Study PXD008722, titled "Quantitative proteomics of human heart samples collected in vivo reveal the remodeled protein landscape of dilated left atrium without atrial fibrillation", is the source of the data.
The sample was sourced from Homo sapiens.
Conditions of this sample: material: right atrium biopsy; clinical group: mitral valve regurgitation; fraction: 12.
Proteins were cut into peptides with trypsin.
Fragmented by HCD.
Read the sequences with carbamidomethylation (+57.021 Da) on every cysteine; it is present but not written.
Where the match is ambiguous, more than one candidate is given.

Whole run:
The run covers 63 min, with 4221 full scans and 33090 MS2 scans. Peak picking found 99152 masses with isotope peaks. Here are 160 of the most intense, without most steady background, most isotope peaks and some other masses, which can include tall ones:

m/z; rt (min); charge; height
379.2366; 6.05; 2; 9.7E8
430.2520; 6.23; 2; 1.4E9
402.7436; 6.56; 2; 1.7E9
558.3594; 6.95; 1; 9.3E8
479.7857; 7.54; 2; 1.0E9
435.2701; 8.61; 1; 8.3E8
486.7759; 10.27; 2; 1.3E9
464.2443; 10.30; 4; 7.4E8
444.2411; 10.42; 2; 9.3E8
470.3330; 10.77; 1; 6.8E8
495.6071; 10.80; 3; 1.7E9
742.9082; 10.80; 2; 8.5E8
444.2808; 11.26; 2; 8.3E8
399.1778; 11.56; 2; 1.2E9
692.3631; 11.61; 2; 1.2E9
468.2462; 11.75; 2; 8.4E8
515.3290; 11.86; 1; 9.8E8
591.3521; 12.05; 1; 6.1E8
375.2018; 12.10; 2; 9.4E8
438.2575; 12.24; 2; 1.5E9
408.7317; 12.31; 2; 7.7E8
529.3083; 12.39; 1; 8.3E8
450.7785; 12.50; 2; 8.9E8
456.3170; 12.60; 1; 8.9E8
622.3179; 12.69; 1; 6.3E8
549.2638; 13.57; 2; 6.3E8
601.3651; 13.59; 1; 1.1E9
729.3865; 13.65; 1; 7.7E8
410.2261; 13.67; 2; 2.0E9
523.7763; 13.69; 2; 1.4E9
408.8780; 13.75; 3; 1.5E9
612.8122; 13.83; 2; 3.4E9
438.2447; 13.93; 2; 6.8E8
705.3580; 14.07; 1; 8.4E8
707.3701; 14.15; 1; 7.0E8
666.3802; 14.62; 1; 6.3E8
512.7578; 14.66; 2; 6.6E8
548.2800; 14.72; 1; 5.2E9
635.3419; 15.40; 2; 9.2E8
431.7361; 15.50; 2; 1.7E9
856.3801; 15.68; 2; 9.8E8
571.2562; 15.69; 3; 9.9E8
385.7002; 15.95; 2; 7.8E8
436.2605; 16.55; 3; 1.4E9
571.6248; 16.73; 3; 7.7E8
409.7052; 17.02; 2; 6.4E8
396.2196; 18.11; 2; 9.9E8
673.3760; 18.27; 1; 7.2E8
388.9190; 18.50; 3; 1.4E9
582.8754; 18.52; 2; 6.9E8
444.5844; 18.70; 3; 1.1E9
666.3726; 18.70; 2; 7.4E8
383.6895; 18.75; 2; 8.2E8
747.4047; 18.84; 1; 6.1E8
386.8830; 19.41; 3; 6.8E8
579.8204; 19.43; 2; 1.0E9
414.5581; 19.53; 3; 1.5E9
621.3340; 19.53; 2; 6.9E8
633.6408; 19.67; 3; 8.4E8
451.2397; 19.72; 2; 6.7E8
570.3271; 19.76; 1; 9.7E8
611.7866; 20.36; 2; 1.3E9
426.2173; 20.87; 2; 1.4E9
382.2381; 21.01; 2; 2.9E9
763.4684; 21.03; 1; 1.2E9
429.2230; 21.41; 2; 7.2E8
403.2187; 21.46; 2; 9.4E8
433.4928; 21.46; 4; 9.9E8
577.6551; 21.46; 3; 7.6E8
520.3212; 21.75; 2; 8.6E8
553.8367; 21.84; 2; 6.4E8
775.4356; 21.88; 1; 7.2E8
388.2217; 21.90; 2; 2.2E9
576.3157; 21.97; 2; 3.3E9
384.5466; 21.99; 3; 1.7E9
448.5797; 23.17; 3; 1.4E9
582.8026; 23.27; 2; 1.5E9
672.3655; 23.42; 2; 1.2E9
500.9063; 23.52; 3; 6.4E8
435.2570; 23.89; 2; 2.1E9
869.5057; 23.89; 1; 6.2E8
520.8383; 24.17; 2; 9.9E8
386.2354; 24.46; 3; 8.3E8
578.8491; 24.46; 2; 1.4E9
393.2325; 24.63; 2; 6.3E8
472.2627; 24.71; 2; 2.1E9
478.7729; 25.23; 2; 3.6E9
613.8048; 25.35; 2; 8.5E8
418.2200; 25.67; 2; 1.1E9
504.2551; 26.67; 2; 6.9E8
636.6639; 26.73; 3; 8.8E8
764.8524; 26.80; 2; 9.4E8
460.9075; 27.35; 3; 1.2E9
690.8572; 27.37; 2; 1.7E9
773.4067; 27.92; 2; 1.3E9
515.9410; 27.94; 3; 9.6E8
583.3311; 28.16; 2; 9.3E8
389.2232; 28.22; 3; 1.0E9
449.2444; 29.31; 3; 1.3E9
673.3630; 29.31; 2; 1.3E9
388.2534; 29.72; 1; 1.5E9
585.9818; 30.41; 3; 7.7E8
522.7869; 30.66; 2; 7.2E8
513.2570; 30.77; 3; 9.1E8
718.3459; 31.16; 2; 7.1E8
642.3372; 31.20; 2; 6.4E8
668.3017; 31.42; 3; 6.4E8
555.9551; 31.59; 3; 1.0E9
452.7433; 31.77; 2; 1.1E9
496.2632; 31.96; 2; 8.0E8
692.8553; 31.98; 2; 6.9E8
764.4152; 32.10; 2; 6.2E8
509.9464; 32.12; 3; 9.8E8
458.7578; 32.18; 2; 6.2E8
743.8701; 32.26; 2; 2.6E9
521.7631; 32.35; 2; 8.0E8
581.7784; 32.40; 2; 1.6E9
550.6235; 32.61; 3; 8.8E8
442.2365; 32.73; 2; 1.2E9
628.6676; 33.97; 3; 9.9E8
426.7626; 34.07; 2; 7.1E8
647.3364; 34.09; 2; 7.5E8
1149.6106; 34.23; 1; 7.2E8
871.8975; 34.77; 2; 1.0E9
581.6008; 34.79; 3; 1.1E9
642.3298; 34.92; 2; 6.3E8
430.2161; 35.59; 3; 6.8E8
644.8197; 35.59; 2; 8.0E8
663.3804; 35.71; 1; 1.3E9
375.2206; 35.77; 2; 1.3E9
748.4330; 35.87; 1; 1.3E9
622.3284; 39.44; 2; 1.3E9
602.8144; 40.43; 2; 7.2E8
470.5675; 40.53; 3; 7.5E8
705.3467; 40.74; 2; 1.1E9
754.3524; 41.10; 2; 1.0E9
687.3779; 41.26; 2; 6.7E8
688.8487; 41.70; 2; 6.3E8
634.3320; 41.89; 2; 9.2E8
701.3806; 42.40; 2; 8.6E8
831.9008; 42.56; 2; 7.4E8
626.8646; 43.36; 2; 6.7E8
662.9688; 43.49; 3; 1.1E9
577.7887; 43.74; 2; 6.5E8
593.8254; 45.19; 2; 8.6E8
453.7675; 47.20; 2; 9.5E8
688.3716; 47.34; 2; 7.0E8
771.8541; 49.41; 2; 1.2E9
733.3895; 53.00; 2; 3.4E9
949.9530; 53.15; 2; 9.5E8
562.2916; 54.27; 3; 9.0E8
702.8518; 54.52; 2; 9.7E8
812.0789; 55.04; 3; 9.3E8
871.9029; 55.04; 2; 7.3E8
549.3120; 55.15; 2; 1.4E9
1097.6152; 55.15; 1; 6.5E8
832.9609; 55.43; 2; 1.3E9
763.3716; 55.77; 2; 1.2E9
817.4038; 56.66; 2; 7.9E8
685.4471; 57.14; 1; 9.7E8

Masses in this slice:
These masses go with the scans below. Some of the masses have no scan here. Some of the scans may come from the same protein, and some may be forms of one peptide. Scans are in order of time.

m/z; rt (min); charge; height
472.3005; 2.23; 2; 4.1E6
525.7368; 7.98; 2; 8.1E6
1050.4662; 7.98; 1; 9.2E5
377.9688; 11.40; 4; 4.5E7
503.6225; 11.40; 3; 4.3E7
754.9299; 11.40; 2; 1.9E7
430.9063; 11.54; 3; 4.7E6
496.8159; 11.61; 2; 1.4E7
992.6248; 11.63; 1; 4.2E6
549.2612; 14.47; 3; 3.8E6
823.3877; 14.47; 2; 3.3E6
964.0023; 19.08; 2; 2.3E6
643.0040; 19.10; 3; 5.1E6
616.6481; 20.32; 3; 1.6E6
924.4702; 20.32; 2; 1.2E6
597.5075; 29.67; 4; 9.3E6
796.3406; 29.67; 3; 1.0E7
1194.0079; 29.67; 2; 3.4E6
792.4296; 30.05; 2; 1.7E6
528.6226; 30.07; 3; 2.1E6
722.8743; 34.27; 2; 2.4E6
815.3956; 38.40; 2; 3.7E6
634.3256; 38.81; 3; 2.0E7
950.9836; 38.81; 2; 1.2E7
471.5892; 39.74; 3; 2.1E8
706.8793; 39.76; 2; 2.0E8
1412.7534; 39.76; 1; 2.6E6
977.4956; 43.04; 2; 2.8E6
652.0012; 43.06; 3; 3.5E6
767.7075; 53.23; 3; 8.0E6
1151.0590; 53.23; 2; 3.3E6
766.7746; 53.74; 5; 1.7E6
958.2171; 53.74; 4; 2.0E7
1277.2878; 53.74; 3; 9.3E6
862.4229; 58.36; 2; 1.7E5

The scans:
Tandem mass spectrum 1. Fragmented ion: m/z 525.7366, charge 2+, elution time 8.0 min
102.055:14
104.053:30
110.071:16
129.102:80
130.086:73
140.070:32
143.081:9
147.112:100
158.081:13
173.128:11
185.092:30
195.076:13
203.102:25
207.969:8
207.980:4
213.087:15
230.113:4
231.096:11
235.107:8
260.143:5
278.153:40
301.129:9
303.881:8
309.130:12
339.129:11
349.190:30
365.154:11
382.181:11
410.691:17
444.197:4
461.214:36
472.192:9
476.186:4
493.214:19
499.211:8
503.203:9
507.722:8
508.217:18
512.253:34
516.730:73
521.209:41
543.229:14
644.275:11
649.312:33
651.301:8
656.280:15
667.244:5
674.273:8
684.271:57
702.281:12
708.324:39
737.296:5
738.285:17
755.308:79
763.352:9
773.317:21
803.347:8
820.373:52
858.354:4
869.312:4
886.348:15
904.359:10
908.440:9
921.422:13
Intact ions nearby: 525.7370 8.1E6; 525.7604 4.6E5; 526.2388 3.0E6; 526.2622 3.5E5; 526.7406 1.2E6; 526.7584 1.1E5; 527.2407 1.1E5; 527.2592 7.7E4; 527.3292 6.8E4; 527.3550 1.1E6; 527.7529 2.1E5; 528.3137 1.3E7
Best match: ETGNHYAMK
P(correct): 99%
Source protein: cAMP-dependent protein kinase catalytic subunit alpha (PRKACA, P17612)
Fragment matches:
102.06 → a1
104.05 → immonium M
110.07 → immonium H
129.10 → y1-H2O
130.09 → y1-NH3
147.11 → y1
203.10 → a2
213.09 → b2-H2O
231.10 → b2
235.11 → internal YA
260.14 → y2-H2O
278.15 → y2
301.13 → internal HY
309.13 → internal GNH
349.19 → y3
382.18 → y6++
410.69 → y7++
461.21 → y8++
472.19 → internal GNHY
503.20 → internal HYAM
512.25 → y4
516.73 → prec-H2O++
521.21 → b5-H2O
649.31 → y5
684.27 → b6-H2O
702.28 → b6
755.31 → b7-H2O
763.35 → y6
773.32 → b7
803.35 → y7-NH3
820.37 → y7
886.35 → b8-H2O
904.36 → b8
921.42 → y8

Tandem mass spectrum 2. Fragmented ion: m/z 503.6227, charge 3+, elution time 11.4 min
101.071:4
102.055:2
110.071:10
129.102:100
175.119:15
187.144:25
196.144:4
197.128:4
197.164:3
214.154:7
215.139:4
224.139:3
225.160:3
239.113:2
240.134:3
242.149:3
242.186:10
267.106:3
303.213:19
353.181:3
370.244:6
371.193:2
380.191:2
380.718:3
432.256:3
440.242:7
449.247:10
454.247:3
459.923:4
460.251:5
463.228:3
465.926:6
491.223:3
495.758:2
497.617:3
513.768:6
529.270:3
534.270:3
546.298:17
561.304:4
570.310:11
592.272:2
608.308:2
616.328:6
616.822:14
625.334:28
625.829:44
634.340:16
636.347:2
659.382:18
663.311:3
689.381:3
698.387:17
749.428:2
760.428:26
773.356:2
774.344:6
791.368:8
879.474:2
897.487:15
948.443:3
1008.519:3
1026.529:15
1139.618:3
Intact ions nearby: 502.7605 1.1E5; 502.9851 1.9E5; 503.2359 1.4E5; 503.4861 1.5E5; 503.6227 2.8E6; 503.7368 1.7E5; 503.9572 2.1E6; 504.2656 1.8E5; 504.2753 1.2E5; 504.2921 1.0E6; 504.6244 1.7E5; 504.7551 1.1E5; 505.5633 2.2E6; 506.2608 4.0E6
Best match: LKQIEHTLNEKR
P(correct): 99%
Source protein: cAMP-dependent protein kinase catalytic subunit alpha (PRKACA, P17612) (or a close relative)
Fragment matches:
101.07 → immonium Q
102.06 → immonium E
110.07 → immonium H
175.12 → y1
187.14 → internal TL-CO
197.13 → internal TL-H2O
214.15 → internal QI-CO
215.14 → internal TL
225.16 → b2-NH3
239.11 → internal HT
242.15 → internal QI
242.19 → b2
267.11 → internal EH
303.21 → y2
353.18 → internal QIE-H2O
370.24 → b3
371.19 → internal QIE
380.19 → internal IEH
380.72 → y6++
432.26 → y3
440.24 → y7-H2O++
449.25 → y7++
465.93 → y11+++
497.62 → prec-H2O+++
513.77 → y8++
529.27 → y4-NH3
546.30 → y4
561.30 → y9-H2O++
570.31 → y9++
625.33 → y10-H2O++
625.83 → y10-NH3++
634.34 → y10++
659.38 → y5
689.38 → y11-H2O++
698.39 → y11++
749.43 → b6
760.43 → y6
879.47 → y7-H2O
897.49 → y7
1008.52 → y8-H2O
1026.53 → y8
1139.62 → y9

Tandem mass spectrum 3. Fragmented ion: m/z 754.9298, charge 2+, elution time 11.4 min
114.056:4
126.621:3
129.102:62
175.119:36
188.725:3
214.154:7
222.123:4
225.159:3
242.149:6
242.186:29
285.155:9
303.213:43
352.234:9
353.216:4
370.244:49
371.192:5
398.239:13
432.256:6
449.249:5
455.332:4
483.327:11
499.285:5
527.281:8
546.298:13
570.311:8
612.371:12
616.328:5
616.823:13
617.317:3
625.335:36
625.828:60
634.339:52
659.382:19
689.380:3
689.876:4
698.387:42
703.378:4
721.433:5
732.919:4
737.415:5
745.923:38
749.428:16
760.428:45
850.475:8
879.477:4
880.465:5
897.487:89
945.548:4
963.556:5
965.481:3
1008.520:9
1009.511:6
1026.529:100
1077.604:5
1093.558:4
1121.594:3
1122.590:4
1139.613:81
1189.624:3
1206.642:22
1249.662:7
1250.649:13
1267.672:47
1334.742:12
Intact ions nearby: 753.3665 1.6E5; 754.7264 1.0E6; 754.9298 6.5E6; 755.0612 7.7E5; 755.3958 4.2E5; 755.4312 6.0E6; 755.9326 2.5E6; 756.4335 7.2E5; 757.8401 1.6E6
The same neutral mass as scan 2, in a different charge state and at about the same time. Recurring here: scan 2's y6, y7, y7++, y8, y9, y9++, y10++ and y11++.
Best match: LKQIEHTLNEKR
P(correct): 99%
Source protein: cAMP-dependent protein kinase catalytic subunit alpha (PRKACA, P17612) (or a close relative)
Fragment matches:
175.12 → y1
214.15 → internal QI-CO
225.16 → b2-NH3
242.15 → internal QI
242.19 → b2
303.21 → y2
352.23 → b3-H2O
353.22 → b3-NH3
370.24 → b3
371.19 → internal QIE
432.26 → y3
449.25 → y7++
455.33 → a4
483.33 → b4
499.29 → internal KQIE
546.30 → y4
570.31 → y9++
612.37 → b5
625.34 → y10-H2O++
625.83 → y10-NH3++
634.34 → y10++
659.38 → y5
689.38 → y11-H2O++
689.88 → y11-NH3++
698.39 → y11++
721.43 → a6
745.92 → prec-H2O++
749.43 → b6
760.43 → y6
850.48 → b7
879.48 → y7-H2O
880.47 → y7-NH3
897.49 → y7
945.55 → b8-H2O
963.56 → b8
1008.52 → y8-H2O
1009.51 → y8-NH3
1026.53 → y8
1077.60 → b9
1121.59 → y9-H2O
1122.59 → y9-NH3
1139.61 → y9
1189.62 → b10-NH3
1206.64 → b10
1249.66 → y10-H2O
1250.65 → y10-NH3
1267.67 → y10
1334.74 → b11

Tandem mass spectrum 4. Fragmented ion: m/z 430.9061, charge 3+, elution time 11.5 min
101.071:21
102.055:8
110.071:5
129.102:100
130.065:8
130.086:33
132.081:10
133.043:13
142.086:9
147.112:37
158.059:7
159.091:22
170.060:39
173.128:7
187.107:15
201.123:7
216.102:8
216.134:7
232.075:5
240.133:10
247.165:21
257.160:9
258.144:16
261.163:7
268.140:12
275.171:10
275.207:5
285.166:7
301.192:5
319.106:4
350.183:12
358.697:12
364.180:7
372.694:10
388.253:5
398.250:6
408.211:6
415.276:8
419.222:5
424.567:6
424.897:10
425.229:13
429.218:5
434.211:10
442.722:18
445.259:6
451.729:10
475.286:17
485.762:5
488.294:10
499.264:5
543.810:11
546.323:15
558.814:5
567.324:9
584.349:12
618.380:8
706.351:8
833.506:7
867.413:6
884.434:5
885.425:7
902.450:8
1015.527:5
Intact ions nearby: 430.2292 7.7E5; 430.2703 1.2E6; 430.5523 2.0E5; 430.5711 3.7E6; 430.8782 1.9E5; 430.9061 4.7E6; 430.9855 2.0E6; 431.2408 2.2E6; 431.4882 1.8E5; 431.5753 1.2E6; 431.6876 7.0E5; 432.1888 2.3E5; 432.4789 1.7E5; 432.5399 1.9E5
Best match: WEAASKETIKK
P(correct): 99%
Source protein: E3 ubiquitin-protein ligase parkin (PRKN, O60260)
Fragment matches:
102.06 → immonium E
129.10 → y1-H2O
130.09 → y1-NH3
147.11 → y1
159.09 → immonium W
275.21 → y2
425.23 → prec-NH3+++
488.29 → y9++
543.81 → y10-H2O++
618.38 → y5
833.51 → y7

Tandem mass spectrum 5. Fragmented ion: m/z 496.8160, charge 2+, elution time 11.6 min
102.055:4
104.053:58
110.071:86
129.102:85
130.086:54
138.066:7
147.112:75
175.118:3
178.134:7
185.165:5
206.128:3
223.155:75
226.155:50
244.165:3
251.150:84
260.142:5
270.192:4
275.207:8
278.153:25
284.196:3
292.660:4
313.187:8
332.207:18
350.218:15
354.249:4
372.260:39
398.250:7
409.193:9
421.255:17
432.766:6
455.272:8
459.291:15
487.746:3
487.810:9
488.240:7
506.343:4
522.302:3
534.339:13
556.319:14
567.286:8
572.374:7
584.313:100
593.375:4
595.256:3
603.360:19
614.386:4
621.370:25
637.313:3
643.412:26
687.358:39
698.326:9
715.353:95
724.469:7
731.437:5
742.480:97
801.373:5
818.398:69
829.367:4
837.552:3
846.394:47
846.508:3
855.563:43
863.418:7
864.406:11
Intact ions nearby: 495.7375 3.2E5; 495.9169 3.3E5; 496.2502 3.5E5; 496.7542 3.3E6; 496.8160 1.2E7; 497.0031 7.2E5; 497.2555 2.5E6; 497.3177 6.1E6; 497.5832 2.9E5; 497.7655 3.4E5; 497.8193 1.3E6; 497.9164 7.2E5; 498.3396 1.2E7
Best match: HLVALSPKK
P(correct): 99%
Source protein: Corticosteroid-binding globulin (SERPINA6, P08185)
Fragment matches:
110.07 → immonium H
129.10 → y1-H2O
130.09 → y1-NH3
147.11 → y1
223.16 → a2
226.16 → internal PK
251.15 → b2
275.21 → y2
284.20 → internal LVA
313.19 → internal SPK
332.21 → b3-H2O
350.22 → b3
354.25 → y3-H2O
372.26 → y3
421.26 → b4
459.29 → y4
487.81 → prec-H2O++
506.34 → a5
534.34 → b5
572.37 → y5
593.38 → a6
603.36 → b6-H2O
621.37 → b6
643.41 → y6
724.47 → y7-H2O
742.48 → y7
837.55 → y8-H2O
855.56 → y8
Probable co-eluting peptide: RLQGEMMK/2 at m/z 496.75, with b2 270.19, y2 278.15, b3 398.25, y3 409.19, b4 455.27, b5 584.31, y5 595.26, b6 715.35, b7 846.39

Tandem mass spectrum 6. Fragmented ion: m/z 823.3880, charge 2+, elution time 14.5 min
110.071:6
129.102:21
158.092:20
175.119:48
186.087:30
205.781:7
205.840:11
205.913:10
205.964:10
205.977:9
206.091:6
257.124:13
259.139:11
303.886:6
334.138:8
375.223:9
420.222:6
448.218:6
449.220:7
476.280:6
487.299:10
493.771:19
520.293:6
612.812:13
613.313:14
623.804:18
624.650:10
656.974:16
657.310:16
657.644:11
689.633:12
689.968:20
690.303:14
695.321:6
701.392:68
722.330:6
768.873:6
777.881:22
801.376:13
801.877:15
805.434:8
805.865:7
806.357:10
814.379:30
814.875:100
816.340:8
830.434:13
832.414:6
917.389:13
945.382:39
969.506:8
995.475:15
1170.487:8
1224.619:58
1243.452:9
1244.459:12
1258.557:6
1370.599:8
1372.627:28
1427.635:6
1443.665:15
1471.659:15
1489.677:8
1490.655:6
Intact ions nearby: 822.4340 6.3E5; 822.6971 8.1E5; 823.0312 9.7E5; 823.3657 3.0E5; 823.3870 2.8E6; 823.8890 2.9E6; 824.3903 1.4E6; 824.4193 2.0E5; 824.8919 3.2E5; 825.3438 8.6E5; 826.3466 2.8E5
Best match: NAAGGCEREPQSLTR
P(correct): 99%
Source protein: E3 ubiquitin-protein ligase parkin (PRKN, O60260)
Fragment matches:
158.09 → a2
175.12 → y1
186.09 → b2
257.12 → b3
259.14 → y2-NH3
476.28 → y4
493.77 → y8++
695.32 → y12++
701.39 → y6
722.33 → y13-NH3++
814.38 → prec-H2O++
814.88 → prec-NH3++
816.34 → b8
830.43 → y7
917.39 → a9
945.38 → b9
969.51 → y8-NH3
1170.49 → b11
1370.60 → b13
1372.63 → y12-NH3
1443.67 → y13-NH3
1471.66 → b14

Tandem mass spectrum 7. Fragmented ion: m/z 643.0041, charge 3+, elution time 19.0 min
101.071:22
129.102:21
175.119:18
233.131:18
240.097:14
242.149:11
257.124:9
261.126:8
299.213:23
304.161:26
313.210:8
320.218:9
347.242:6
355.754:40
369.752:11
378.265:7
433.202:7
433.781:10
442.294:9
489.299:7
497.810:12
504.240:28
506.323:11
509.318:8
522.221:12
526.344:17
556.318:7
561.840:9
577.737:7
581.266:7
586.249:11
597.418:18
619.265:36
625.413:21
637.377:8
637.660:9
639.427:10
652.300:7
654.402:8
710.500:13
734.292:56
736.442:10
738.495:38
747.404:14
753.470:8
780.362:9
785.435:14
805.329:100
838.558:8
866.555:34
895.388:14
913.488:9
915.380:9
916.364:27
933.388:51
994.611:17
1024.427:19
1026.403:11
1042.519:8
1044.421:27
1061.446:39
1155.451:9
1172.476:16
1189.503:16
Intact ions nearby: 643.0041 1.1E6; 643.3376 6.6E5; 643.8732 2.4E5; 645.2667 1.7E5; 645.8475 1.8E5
Best match: RKIQVLQQQADDAEER
P(correct): 99%
Source protein: Isoform 2 of Tropomyosin alpha-3 chain (TPM3, P06753-2) (or a close relative)
Fragment matches:
101.07 → immonium Q
175.12 → y1
242.15 → internal IQ
257.12 → internal QQ
304.16 → y2
313.21 → b5++
369.75 → b6++
433.20 → y3
433.78 → b7++
489.30 → b8-NH3++
497.81 → b8++
504.24 → y4
509.32 → b4-NH3
522.22 → y9-H2O++
526.34 → b4
561.84 → b9++
586.25 → y10-H2O++
597.42 → a5
619.27 → y5
625.41 → b5
710.50 → a6
734.29 → y6
738.50 → b6
805.33 → y7
838.56 → a7
866.56 → b7
915.38 → y8-H2O
916.36 → y8-NH3
933.39 → y8
994.61 → b8
1044.42 → y9-NH3
1061.45 → y9
1172.48 → y10-NH3
1189.50 → y10

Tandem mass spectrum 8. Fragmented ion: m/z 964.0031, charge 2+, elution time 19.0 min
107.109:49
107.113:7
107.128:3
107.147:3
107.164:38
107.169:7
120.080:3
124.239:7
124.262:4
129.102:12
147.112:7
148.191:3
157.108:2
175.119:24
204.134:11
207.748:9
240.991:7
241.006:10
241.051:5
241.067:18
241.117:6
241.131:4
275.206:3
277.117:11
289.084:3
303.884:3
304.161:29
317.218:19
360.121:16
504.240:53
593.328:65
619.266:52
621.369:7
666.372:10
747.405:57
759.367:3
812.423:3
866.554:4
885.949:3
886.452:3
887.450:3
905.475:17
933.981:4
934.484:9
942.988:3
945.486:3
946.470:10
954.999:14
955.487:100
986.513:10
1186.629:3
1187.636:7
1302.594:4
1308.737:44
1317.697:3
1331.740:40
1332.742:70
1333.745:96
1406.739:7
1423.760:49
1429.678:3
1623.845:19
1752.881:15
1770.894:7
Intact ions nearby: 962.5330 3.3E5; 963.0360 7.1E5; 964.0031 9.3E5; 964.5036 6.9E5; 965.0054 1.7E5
The same neutral mass as scan 7, in a different charge state and at about the same time. Shared peaks include scan 7's b7, y1, y2, y4 and y5.
Best match: RKIQVLQQQADDAEER
P(correct): 90%
Source protein: Isoform 2 of Tropomyosin alpha-3 chain (TPM3, P06753-2) (or a close relative)
Fragment matches:
157.11 → y1-H2O
175.12 → y1
304.16 → y2
504.24 → y4
619.27 → y5
812.42 → b14++
866.55 → b7
885.95 → y15++
886.45 → y15++ M+1
955.00 → prec-H2O++
955.49 → prec-NH3++
1302.59 → y11
1308.74 → b11
1406.74 → b12-NH3
1423.76 → b12
1623.85 → b14
1752.88 → b15
1770.89 → y15

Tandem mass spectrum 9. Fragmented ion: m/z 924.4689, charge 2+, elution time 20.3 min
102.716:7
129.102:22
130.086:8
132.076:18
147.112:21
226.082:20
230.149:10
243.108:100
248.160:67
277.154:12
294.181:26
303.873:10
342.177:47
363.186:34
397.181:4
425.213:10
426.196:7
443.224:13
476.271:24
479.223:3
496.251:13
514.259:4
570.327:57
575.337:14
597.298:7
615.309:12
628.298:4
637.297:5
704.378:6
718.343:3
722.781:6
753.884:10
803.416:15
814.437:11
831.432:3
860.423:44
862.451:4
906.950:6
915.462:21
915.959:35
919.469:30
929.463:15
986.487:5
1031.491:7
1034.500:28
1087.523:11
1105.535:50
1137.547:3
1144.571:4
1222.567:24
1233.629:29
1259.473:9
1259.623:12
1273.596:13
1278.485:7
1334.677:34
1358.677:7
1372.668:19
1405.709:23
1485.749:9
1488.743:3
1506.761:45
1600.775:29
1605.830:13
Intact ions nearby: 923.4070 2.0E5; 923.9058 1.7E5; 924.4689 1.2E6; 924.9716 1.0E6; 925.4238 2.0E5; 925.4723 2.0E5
Best match: NQVTATKADGGTQ[Deamidated]VIDTK
P(correct): 99%
Source protein: Dihydrolipoyl dehydrogenase, mitochondrial (DLD, P09622)
Fragment matches:
129.10 → y1-H2O
130.09 → y1-NH3
147.11 → y1
226.08 → b2-NH3
230.15 → y2-H2O
243.11 → b2
248.16 → y2
342.18 → b3
363.19 → y3
425.21 → b4-H2O
426.20 → b4-NH3
443.22 → b4
476.27 → y4
496.25 → b5-H2O
514.26 → b5
575.34 → y5
597.30 → b6-H2O
615.31 → b6
628.30 → b13-H2O++
637.30 → b13++
704.38 → y6
753.88 → y15++
803.42 → y16++
814.44 → b8
862.45 → y8
915.46 → prec-H2O++
915.96 → prec-NH3++
919.47 → y9
929.46 → b9
986.49 → b10
1034.50 → y10
1087.52 → y11-H2O
1105.54 → y11
1233.63 → y12
1273.60 → b13
1334.68 → y13
1372.67 → b14
1405.71 → y14
1485.75 → b15
1488.74 → y15-H2O
1506.76 → y15
1600.78 → b16
1605.83 → y16

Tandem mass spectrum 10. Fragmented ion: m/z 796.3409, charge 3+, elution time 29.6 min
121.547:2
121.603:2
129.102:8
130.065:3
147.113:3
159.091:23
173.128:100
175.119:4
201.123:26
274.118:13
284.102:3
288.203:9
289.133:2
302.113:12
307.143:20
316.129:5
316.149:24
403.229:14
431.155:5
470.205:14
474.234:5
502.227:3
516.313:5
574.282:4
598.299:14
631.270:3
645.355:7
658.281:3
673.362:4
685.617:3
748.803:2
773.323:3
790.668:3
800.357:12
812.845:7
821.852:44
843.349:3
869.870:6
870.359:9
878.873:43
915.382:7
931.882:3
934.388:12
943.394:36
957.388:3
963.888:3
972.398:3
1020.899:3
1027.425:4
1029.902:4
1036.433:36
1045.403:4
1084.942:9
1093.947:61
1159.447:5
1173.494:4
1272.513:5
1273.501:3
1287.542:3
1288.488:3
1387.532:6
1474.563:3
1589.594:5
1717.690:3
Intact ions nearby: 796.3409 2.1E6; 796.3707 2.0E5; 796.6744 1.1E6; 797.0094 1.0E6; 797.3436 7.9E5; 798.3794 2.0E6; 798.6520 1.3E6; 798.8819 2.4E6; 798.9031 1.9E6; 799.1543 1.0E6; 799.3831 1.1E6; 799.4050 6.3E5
Best match: SLDWENPTEREDDSDKYCK
P(correct): 99%
Source protein: Glycogen debranching enzyme (AGL, P35573)
Fragment matches:
129.10 → y1-H2O
147.11 → y1
159.09 → immonium W
173.13 → a2
201.12 → b2
274.12 → internal DW-CO
289.13 → y2-H2O
302.11 → internal DW
307.14 → y2
316.13 → internal WE
316.15 → b3
431.16 → internal DWE
470.21 → y3
474.23 → a4
502.23 → b4
598.30 → y4
631.27 → b5
658.28 → y10++
773.32 → y12++
790.67 → prec-NH3+++
800.36 → y6
812.85 → y13-H2O++
821.85 → y13++
869.87 → y14-H2O++
870.36 → y14-NH3++
878.87 → y14++
915.38 → y7
934.39 → y15-H2O++
943.39 → y15++
1027.43 → y16-H2O++
1036.43 → y16++
1084.94 → y17-H2O++
1093.95 → y17++
1159.45 → y9

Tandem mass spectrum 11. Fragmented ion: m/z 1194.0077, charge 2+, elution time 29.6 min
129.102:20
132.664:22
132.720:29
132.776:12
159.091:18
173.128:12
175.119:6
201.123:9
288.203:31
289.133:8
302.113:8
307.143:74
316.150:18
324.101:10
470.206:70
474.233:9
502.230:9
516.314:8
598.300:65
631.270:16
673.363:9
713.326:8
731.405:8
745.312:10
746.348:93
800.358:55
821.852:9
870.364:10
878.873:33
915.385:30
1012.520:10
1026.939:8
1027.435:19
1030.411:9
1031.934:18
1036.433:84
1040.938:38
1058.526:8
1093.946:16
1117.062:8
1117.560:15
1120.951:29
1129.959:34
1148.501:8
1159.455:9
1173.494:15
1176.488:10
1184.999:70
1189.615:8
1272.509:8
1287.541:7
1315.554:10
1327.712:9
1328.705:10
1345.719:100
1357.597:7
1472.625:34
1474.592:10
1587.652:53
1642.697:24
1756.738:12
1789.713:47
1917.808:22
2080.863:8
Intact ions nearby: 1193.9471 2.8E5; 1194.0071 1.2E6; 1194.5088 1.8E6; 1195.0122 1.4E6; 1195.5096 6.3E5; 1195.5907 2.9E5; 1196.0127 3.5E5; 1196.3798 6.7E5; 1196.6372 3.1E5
The same neutral mass as scan 10, at another charge and at about the same time. Shared peaks include that scan's y4, y6, y7, y9, y13++, y14++, y16++ and y17++.
Best match: SLDWENPTEREDDSDKYCK
P(correct): 99%
Source protein: Glycogen debranching enzyme (AGL, P35573)
Fragment matches:
129.10 → y1-H2O
159.09 → immonium W
173.13 → a2
201.12 → b2
289.13 → y2-H2O
302.11 → internal DW
307.14 → y2
316.15 → b3
324.10 → internal YC
470.21 → y3
474.23 → a4
502.23 → b4
598.30 → y4
631.27 → b5
713.33 → y5
745.31 → b6
800.36 → y6
821.85 → y13++
870.36 → y14-NH3++
878.87 → y14++
915.39 → y7
1027.44 → y16-H2O++
1030.41 → y8
1031.93 → b17-H2O++
1036.43 → y16++
1040.94 → b17++
1093.95 → y17++
1120.95 → b18++
1159.46 → y9
1185.00 → prec-H2O++
1315.55 → y10
1357.60 → b11
1472.63 → b12
1587.65 → b13
1642.70 → y13
1756.74 → y14
1789.71 → b15
1917.81 → b16
2080.86 → b17

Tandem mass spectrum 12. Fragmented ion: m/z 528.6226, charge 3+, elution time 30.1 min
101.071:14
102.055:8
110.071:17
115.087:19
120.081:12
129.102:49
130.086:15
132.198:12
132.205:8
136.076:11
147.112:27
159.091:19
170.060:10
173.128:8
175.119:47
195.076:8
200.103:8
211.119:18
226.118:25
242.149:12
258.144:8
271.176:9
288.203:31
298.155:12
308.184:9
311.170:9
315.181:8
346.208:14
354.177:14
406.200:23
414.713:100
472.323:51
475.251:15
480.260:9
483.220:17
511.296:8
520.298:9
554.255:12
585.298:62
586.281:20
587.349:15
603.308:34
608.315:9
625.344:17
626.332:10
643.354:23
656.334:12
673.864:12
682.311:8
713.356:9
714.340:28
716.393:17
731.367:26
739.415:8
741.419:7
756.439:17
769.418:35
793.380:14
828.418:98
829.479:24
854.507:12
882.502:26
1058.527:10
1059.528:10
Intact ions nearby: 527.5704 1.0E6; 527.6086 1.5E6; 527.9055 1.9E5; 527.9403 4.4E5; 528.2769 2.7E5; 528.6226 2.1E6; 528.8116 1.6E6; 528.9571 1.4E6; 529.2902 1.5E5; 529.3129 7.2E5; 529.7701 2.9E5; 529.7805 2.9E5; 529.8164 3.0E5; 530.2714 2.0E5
Best match: WKQLSLPQQEAQK
P(correct): 99%
Source protein: AP-2 complex subunit alpha-1 (AP2A1, O95782)
Fragment matches:
101.07 → immonium Q
102.06 → immonium E
129.10 → y1-H2O
130.09 → y1-NH3
147.11 → y1
159.09 → immonium W
200.10 → internal AQ
226.12 → internal PQ
242.15 → internal QL
258.14 → y2-NH3
298.16 → b2-NH3
315.18 → b2
346.21 → y3
354.18 → internal PQQ
406.20 → y7-NH3++
414.71 → y7++
475.25 → y4
483.22 → internal PQQE
554.26 → internal PQQEA
585.30 → y5-H2O
586.28 → y5-NH3
603.31 → y5
625.34 → b5-H2O
626.33 → b5-NH3
643.35 → b5
682.31 → internal PQQEAQ
713.36 → y6-H2O
714.34 → y6-NH3
731.37 → y6
739.42 → b6-NH3
756.44 → b6
828.42 → y7
Probable co-eluting peptide: ARLEDALLR/2 at m/z 528.81, with y1 175.12, y2 288.20, y4 472.32, y5 587.35, b6 656.33, y6 716.39, b7 769.42, y7 829.48, b8 882.50

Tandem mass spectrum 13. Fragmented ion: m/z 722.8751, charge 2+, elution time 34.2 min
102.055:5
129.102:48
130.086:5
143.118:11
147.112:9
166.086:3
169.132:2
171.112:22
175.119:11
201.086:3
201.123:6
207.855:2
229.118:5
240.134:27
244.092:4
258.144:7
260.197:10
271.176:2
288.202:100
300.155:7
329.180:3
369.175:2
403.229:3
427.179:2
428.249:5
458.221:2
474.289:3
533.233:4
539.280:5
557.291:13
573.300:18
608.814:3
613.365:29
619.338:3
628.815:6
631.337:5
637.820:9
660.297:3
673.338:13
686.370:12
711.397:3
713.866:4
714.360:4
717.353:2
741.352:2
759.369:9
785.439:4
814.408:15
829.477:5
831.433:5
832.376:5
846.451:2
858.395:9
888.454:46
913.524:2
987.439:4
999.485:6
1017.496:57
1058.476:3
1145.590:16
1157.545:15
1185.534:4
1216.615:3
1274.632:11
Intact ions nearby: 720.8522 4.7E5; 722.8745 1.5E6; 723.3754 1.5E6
Best match: VAEKEGW[Dioxidation]PLDIR
P(correct): 90%
Source protein: Aconitate hydratase, mitochondrial (ACO2, Q99798)
Fragment matches:
102.06 → immonium E
143.12 → a2
171.11 → b2
175.12 → y1
201.09 → internal AE
201.12 → internal LD-CO
229.12 → internal LD
240.13 → internal EK-H2O
258.14 → internal EK
271.18 → y2-NH3
288.20 → y2
300.16 → b3
329.18 → internal AEK
403.23 → y3
428.25 → b4
458.22 → internal AEKE
533.23 → internal KEGW[Dioxidation]
539.28 → b5-H2O
557.29 → b5
573.30 → y9++
613.37 → y5
628.82 → y10-H2O++
637.82 → y10++
673.34 → y11++
713.87 → prec-H2O++
714.36 → prec-NH3++
814.41 → y6-NH3
831.43 → y6
832.38 → b7
888.45 → y7
999.49 → y8-H2O
1017.50 → y8
1145.59 → y9
1157.55 → b10
1274.63 → y10

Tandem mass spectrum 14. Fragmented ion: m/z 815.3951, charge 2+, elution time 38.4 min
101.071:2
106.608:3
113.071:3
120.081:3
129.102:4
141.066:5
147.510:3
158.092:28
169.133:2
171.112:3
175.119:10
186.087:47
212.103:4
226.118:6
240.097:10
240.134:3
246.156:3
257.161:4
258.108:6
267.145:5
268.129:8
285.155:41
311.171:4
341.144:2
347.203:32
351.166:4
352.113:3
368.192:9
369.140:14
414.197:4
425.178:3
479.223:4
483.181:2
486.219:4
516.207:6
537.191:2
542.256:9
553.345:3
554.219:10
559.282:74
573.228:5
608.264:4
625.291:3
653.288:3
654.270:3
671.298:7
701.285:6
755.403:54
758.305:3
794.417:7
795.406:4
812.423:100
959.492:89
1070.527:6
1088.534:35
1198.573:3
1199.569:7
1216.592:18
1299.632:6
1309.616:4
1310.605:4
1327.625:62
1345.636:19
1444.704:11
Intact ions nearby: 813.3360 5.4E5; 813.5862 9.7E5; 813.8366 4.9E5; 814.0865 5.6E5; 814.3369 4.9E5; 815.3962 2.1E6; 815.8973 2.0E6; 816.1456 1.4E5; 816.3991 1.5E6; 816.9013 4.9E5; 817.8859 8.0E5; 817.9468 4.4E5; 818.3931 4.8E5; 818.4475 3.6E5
Best match: NAVT[Formyl]QEFGPVPDTAR
P(correct): 90%
Source protein: Aconitate hydratase, mitochondrial (ACO2, Q99798)
Fragment matches:
101.07 → immonium Q
120.08 → immonium F
158.09 → a2
171.11 → internal AV
175.12 → y1
186.09 → b2
240.10 → internal T[Formyl]Q-H2O
246.16 → y2
257.16 → a3
258.11 → internal T[Formyl]Q
267.15 → b3-H2O
268.13 → b3-NH3
285.16 → b3
347.20 → y3
414.20 → b4
486.22 → internal VT[Formyl]QE
542.26 → b5
559.28 → y5
653.29 → b6-H2O
654.27 → b6-NH3
671.30 → b6
755.40 → y7
794.42 → y8-H2O
812.42 → y8
959.49 → y9
1070.53 → y10-H2O
1088.53 → y10
1198.57 → y11-H2O
1199.57 → y11-NH3
1216.59 → y11
1327.63 → y12-H2O
1345.64 → y12
1444.70 → y13

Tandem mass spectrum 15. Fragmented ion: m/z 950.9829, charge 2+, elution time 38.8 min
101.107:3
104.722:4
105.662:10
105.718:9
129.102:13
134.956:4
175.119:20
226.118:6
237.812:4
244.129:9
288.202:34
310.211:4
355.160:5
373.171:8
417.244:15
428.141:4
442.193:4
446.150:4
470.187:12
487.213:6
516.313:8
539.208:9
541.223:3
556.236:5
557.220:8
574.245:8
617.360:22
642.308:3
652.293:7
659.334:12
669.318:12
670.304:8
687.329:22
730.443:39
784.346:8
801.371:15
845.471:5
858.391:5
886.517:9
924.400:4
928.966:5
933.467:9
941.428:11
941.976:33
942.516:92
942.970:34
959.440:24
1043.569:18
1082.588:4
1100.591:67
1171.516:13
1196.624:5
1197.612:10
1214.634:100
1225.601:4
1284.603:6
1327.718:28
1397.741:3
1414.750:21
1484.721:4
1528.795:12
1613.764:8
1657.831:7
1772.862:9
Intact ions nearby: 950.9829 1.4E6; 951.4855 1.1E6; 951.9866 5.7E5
Best match: KDENSINGTPDITVEIR
P(correct): 99%
Source protein: Glycogen debranching enzyme (AGL, P35573)
Fragment matches:
101.11 → a1
175.12 → y1
226.12 → b2-H2O
244.13 → b2
288.20 → y2
355.16 → b3-H2O
373.17 → b3
417.24 → y3
446.15 → internal DENS
470.19 → b4-NH3
487.21 → b4
516.31 → y4
556.24 → b5-H2O
557.22 → b5-NH3
574.25 → b5
617.36 → y5
659.33 → a6
669.32 → b6-H2O
670.30 → b6-NH3
687.33 → b6
730.44 → y6
784.35 → b7-NH3
801.37 → b7
845.47 → y7
858.39 → b8
941.43 → b9-H2O
941.98 → prec-H2O++
942.52 → y8
959.44 → b9
1043.57 → y9
1082.59 → y10-H2O
1100.59 → y10
1171.52 → b11
1196.62 → y11-H2O
1197.61 → y11-NH3
1214.63 → y11
1284.60 → b12
1327.72 → y12
1414.75 → y13
1484.72 → b14
1528.80 → y14
1613.76 → b15
1657.83 → y15
1772.86 → y16

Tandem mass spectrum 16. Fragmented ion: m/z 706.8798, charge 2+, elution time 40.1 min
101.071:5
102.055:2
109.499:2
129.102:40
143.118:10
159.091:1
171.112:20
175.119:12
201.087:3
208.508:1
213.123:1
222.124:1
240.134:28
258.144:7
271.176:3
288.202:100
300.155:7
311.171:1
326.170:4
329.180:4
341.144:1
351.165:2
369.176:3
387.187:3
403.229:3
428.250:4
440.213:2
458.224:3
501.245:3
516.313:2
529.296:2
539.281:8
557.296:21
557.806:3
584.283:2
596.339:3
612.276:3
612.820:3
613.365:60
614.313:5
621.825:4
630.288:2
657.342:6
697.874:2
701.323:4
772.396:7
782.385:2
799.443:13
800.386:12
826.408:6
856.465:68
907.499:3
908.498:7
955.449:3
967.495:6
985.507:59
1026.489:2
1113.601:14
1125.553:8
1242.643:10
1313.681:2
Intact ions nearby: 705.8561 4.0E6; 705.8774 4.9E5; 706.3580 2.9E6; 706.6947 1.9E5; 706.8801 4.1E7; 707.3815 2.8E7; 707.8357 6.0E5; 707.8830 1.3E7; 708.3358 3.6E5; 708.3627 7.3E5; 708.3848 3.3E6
Relative to scan 13, this peptide measures about 31.99 Da lighter. The peaks in common include that scan's b2, b3, b4, b5, y1, y2, y3 and y5. Moved by the same mass: that scan's b7 to 800.39, b10 to 1125.55, y6 to 799.44, y7 to 856.47, y8 to 985.51.
Best match: VAEKEGWPLDIR
P(correct): 99%
Source protein: Aconitate hydratase, mitochondrial (ACO2, Q99798)
Fragment matches:
102.06 → immonium E
143.12 → a2
159.09 → immonium W
171.11 → b2
175.12 → y1
201.09 → internal AE
240.13 → internal EK-H2O
258.14 → internal EK
271.18 → y2-NH3
288.20 → y2
300.16 → b3
311.17 → internal AEK-H2O
326.17 → internal PLD
329.18 → internal AEK
369.18 → internal EKE-H2O
387.19 → internal EKE
403.23 → y3
428.25 → b4
458.22 → internal AEKE
501.25 → internal KEGW
516.31 → y4
529.30 → a5
539.28 → b5-H2O
557.30 → b5
596.34 → y5-NH3
612.82 → y10-H2O++
613.37 → y5
614.31 → b6
621.83 → y10++
657.34 → y11++
697.87 → prec-H2O++
772.40 → a7
782.39 → b7-H2O
799.44 → y6
800.39 → b7
856.47 → y7
967.50 → y8-H2O
985.51 → y8
1113.60 → y9
1125.55 → b10
1242.64 → y10
1313.68 → y11

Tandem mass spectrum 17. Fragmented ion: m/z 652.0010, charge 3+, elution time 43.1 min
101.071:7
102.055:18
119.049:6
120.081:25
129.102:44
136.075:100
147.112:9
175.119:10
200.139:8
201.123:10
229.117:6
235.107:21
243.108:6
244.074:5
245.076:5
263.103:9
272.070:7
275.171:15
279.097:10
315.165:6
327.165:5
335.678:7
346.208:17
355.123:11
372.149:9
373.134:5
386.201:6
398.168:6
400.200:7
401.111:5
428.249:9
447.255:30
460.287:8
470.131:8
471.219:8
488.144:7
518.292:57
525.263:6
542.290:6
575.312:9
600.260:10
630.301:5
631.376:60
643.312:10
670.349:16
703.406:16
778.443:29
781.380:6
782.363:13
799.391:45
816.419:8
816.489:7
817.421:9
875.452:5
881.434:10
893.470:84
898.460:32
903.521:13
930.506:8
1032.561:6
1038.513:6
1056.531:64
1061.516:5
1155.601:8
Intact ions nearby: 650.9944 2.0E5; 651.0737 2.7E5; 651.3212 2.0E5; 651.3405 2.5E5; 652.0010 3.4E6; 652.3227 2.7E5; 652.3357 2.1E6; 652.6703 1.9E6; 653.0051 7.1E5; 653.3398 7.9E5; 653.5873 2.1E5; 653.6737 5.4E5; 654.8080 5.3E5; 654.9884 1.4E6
Best match: AKDINQEVYN[Deamidated]FLATAGAK
P(correct): 99%
Source protein: Aconitate hydratase, mitochondrial (ACO2, Q99798)
Fragment matches:
101.07 → immonium Q
102.06 → immonium E
120.08 → immonium F
129.10 → y1-H2O
136.08 → immonium Y
147.11 → y1
200.14 → b2
201.12 → y2-NH3
229.12 → internal DI
235.11 → internal N[Deamidated]F-CO
243.11 → internal NQ
263.10 → internal N[Deamidated]F
275.17 → y3
279.10 → internal YN[Deamidated]
315.17 → b3
327.17 → b6-NH3++
335.68 → b6++
346.21 → y4
372.15 → internal NQE
400.20 → b7++
428.25 → b4
447.26 → y5
471.22 → internal DINQ
518.29 → y6
525.26 → b5-NH3
542.29 → b5
631.38 → y7
670.35 → b6
778.44 → y8
781.38 → b7-H2O
782.36 → b7-NH3
799.39 → b7
875.45 → y9-H2O
881.43 → b8-NH3
893.47 → y9
898.46 → b8
1038.51 → y10-H2O
1056.53 → y10
1061.52 → b9
1155.60 → y11

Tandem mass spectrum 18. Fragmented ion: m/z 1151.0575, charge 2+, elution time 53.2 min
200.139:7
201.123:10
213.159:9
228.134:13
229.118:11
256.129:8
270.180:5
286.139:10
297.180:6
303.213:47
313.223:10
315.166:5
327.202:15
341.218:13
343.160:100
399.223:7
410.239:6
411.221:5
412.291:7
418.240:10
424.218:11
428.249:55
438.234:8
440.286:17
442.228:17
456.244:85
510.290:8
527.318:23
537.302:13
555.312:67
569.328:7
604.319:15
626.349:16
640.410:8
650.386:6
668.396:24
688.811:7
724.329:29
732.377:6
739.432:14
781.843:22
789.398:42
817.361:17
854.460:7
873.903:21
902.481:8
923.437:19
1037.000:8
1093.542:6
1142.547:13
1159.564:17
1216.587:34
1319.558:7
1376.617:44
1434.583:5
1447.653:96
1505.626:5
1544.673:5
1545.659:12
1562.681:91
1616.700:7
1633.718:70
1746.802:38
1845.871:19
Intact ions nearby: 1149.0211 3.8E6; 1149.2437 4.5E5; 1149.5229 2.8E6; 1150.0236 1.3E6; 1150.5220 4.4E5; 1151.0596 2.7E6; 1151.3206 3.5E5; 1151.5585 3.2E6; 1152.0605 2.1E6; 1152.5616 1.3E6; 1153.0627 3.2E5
Best match: DLGGIVLAN[Deamidated]ACGPCIGQWDRK
P(correct): 99%
Source protein: Aconitate hydratase, mitochondrial (ACO2, Q99798)
Fragment matches:
201.12 → a2
213.16 → internal IV
228.13 → internal LGG
229.12 → b2
270.18 → internal GIV
286.14 → b3
303.21 → y2
315.17 → a4
327.20 → internal GGIV
341.22 → internal LGGI
343.16 → b4
399.22 → internal VLAN[Deamidated]
418.24 → y3
428.25 → a5
438.23 → b5-H2O
456.24 → b5
527.32 → a6
537.30 → b6-H2O
555.31 → b6
604.32 → y4
650.39 → b7-H2O
668.40 → b7
688.81 → y11++
724.33 → y12++
732.38 → y5
739.43 → b8
781.84 → y13++
789.40 → y6
817.36 → y14++
854.46 → b9
873.90 → y15++
902.48 → y7
923.44 → y16++
1037.00 → y19++
1093.54 → y20++
1142.55 → b12
1159.56 → y9
1216.59 → y10
1376.62 → y11
1447.65 → y12
1544.67 → y13-H2O
1545.66 → y13-NH3
1562.68 → y13
1616.70 → y14-NH3
1633.72 → y14
1746.80 → y15
1845.87 → y16

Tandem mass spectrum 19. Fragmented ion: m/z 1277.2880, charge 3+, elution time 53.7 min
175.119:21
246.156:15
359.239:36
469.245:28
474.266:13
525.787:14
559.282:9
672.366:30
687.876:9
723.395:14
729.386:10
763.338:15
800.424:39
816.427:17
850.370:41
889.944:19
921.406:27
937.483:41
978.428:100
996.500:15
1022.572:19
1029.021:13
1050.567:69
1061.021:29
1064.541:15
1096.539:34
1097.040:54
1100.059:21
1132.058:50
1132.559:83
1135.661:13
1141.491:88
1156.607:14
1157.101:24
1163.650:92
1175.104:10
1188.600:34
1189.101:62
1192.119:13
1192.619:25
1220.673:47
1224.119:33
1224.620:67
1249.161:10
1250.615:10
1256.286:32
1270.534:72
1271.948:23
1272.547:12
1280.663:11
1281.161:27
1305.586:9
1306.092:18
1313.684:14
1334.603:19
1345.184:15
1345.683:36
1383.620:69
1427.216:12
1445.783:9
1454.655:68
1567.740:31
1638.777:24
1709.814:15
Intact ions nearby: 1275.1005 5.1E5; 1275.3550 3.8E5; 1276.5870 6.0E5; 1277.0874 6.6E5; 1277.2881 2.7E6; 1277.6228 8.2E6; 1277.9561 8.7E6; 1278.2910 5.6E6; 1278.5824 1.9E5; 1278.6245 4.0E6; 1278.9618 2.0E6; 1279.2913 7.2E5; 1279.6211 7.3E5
Best match: STDRVLGAHILGPGAGEM[Oxidation]VNEAALALEYGASCEDIAR
P(correct): 99%
Source protein: Dihydrolipoyl dehydrogenase, mitochondrial (DLD, P09622)
Fragment matches:
175.12 → y1
246.16 → y2
359.24 → y3
469.25 → b9++
474.27 → y4
525.79 → b10++
559.28 → b5
672.37 → b6
687.88 → b14++
723.40 → b15++
729.39 → b7
763.34 → y6
800.42 → b8
816.43 → b17++
850.37 → y7
889.94 → b18++
921.41 → y8
937.48 → b9
978.43 → y9
996.50 → b20++
1022.57 → a10
1050.57 → b10
1061.02 → b21++
1096.54 → b22++
1097.04 → b22++ M+1
1132.06 → b23++
1132.56 → b23++ M+1
1135.66 → a11
1141.49 → y10
1163.65 → b11
1188.60 → b24++
1189.10 → b24++ M+1
1220.67 → b12
1224.12 → b25++
1224.62 → b25++ M+1
1270.53 → y11
1280.66 → b26++
1281.16 → b26++ M+1
1305.59 → y25++
1306.09 → y25++ M+1
1345.18 → b27++
1345.68 → b27++ M+1
1383.62 → y12
1445.78 → b15
1454.66 → y13
1567.74 → y14
1638.78 → y15
1709.81 → y16

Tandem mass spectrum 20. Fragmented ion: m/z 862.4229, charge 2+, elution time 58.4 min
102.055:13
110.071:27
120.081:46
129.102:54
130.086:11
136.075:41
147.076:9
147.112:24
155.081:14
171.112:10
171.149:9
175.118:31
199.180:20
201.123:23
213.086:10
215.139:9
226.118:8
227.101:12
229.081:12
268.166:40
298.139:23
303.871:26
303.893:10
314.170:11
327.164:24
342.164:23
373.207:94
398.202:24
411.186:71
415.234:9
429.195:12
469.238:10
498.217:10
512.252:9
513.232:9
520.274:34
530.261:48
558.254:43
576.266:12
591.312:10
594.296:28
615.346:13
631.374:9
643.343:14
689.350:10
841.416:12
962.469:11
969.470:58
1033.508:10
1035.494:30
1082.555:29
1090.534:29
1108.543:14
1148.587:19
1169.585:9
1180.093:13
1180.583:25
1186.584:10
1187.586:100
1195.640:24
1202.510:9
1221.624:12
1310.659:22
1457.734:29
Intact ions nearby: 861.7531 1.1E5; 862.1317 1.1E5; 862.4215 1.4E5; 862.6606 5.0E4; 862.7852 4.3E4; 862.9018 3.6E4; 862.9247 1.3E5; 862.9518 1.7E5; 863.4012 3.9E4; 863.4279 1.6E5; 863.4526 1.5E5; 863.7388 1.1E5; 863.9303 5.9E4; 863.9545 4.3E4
Best match: [Acetyl]-ADLSFIEDTVAFPEK
P(correct): 99%
Source protein: Carbonic anhydrase-related protein (CA8, P35219)
Fragment matches:
102.06 → immonium E
120.08 → immonium F
129.10 → y1-H2O
130.09 → y1-NH3
147.11 → y1
229.08 → b2
314.17 → a3
342.16 → b3
373.21 → y3
411.19 → b4-H2O
415.23 → internal VAFP
429.20 → b4
520.27 → y4
558.25 → b5-H2O
576.27 → b5
591.31 → y5
689.35 → b6
1035.49 → y9
1148.59 → y10

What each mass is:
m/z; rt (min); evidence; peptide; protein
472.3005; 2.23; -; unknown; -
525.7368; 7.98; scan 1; ETGNHYAMK; PRKACA
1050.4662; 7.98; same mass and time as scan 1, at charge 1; ETGNHYAMK; PRKACA
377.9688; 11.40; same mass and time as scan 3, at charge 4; LKQIEHTLNEKR; PRKACA (or a close relative)
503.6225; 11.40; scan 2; LKQIEHTLNEKR; PRKACA (or a close relative)
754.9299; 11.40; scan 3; LKQIEHTLNEKR; PRKACA (or a close relative)
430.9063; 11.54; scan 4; WEAASKETIKK; PRKN
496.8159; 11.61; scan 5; HLVALSPKK; SERPINA6
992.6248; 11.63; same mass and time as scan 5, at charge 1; HLVALSPKK; SERPINA6
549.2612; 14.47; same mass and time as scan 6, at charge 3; NAAGGCEREPQSLTR; PRKN
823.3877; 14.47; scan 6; NAAGGCEREPQSLTR; PRKN
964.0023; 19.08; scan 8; RKIQVLQQQADDAEER; TPM3 (or a close relative)
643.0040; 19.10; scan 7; RKIQVLQQQADDAEER; TPM3 (or a close relative)
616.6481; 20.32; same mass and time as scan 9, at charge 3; NQVTATKADGGTQ[Deamidated]VIDTK; DLD
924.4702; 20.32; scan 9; NQVTATKADGGTQ[Deamidated]VIDTK; DLD
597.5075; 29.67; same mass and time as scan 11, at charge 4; SLDWENPTEREDDSDKYCK; AGL
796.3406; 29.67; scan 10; SLDWENPTEREDDSDKYCK; AGL
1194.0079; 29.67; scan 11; SLDWENPTEREDDSDKYCK; AGL
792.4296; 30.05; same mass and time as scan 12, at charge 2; WKQLSLPQQEAQK; AP2A1
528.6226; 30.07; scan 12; WKQLSLPQQEAQK; AP2A1
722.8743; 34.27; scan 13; VAEKEGW[Dioxidation]PLDIR; ACO2
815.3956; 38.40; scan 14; NAVT[Formyl]QEFGPVPDTAR; ACO2
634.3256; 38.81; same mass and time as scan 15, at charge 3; KDENSINGTPDITVEIR; AGL
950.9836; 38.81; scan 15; KDENSINGTPDITVEIR; AGL
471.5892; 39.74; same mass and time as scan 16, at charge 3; VAEKEGWPLDIR; ACO2
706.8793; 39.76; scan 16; VAEKEGWPLDIR; ACO2
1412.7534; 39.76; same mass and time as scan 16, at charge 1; VAEKEGWPLDIR; ACO2
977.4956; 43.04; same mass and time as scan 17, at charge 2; AKDINQEVYN[Deamidated]FLATAGAK; ACO2
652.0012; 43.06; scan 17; AKDINQEVYN[Deamidated]FLATAGAK; ACO2
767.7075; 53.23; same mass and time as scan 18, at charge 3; DLGGIVLAN[Deamidated]ACGPCIGQWDRK; ACO2
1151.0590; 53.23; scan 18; DLGGIVLAN[Deamidated]ACGPCIGQWDRK; ACO2
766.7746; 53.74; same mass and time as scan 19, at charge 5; STDRVLGAHILGPGAGEM[Oxidation]VNEAALALEYGASCEDIAR; DLD
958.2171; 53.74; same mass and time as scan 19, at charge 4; STDRVLGAHILGPGAGEM[Oxidation]VNEAALALEYGASCEDIAR; DLD
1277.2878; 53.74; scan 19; STDRVLGAHILGPGAGEM[Oxidation]VNEAALALEYGASCEDIAR; DLD
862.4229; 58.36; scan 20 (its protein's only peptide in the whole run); [Acetyl]-ADLSFIEDTVAFPEK; CA8 (rests on one peptide)

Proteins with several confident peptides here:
- Scans 1, 2 and 3: 2 peptides of cAMP-dependent protein kinase catalytic subunit alpha (PRKACA, P17612). These scans cover residues 65-73 and 83-94 of its 351 residues. 1 of the peptides could also come from a close relative.
- Scans 4 and 6: 2 peptides of E3 ubiquitin-protein ligase parkin (PRKN, O60260). These scans cover residues 90-104 and 403-413 of its 465 residues.
- Scans 9 and 19: 2 peptides of Dihydrolipoyl dehydrogenase, mitochondrial (DLD, P09622). These scans cover residues 160-177 and 446-482 of its 509 residues.
- Scans 10, 11 and 15: 2 peptides of Glycogen debranching enzyme (AGL, P35573). These scans cover residues 64-82 and 791-807 of its 1532 residues.
- Scans 13, 14, 16, 17 and 18: 4 peptides of Aconitate hydratase, mitochondrial (ACO2, Q99798). These scans cover residues 143-160, 367-378, 438-458 and 634-648 of its 780 residues.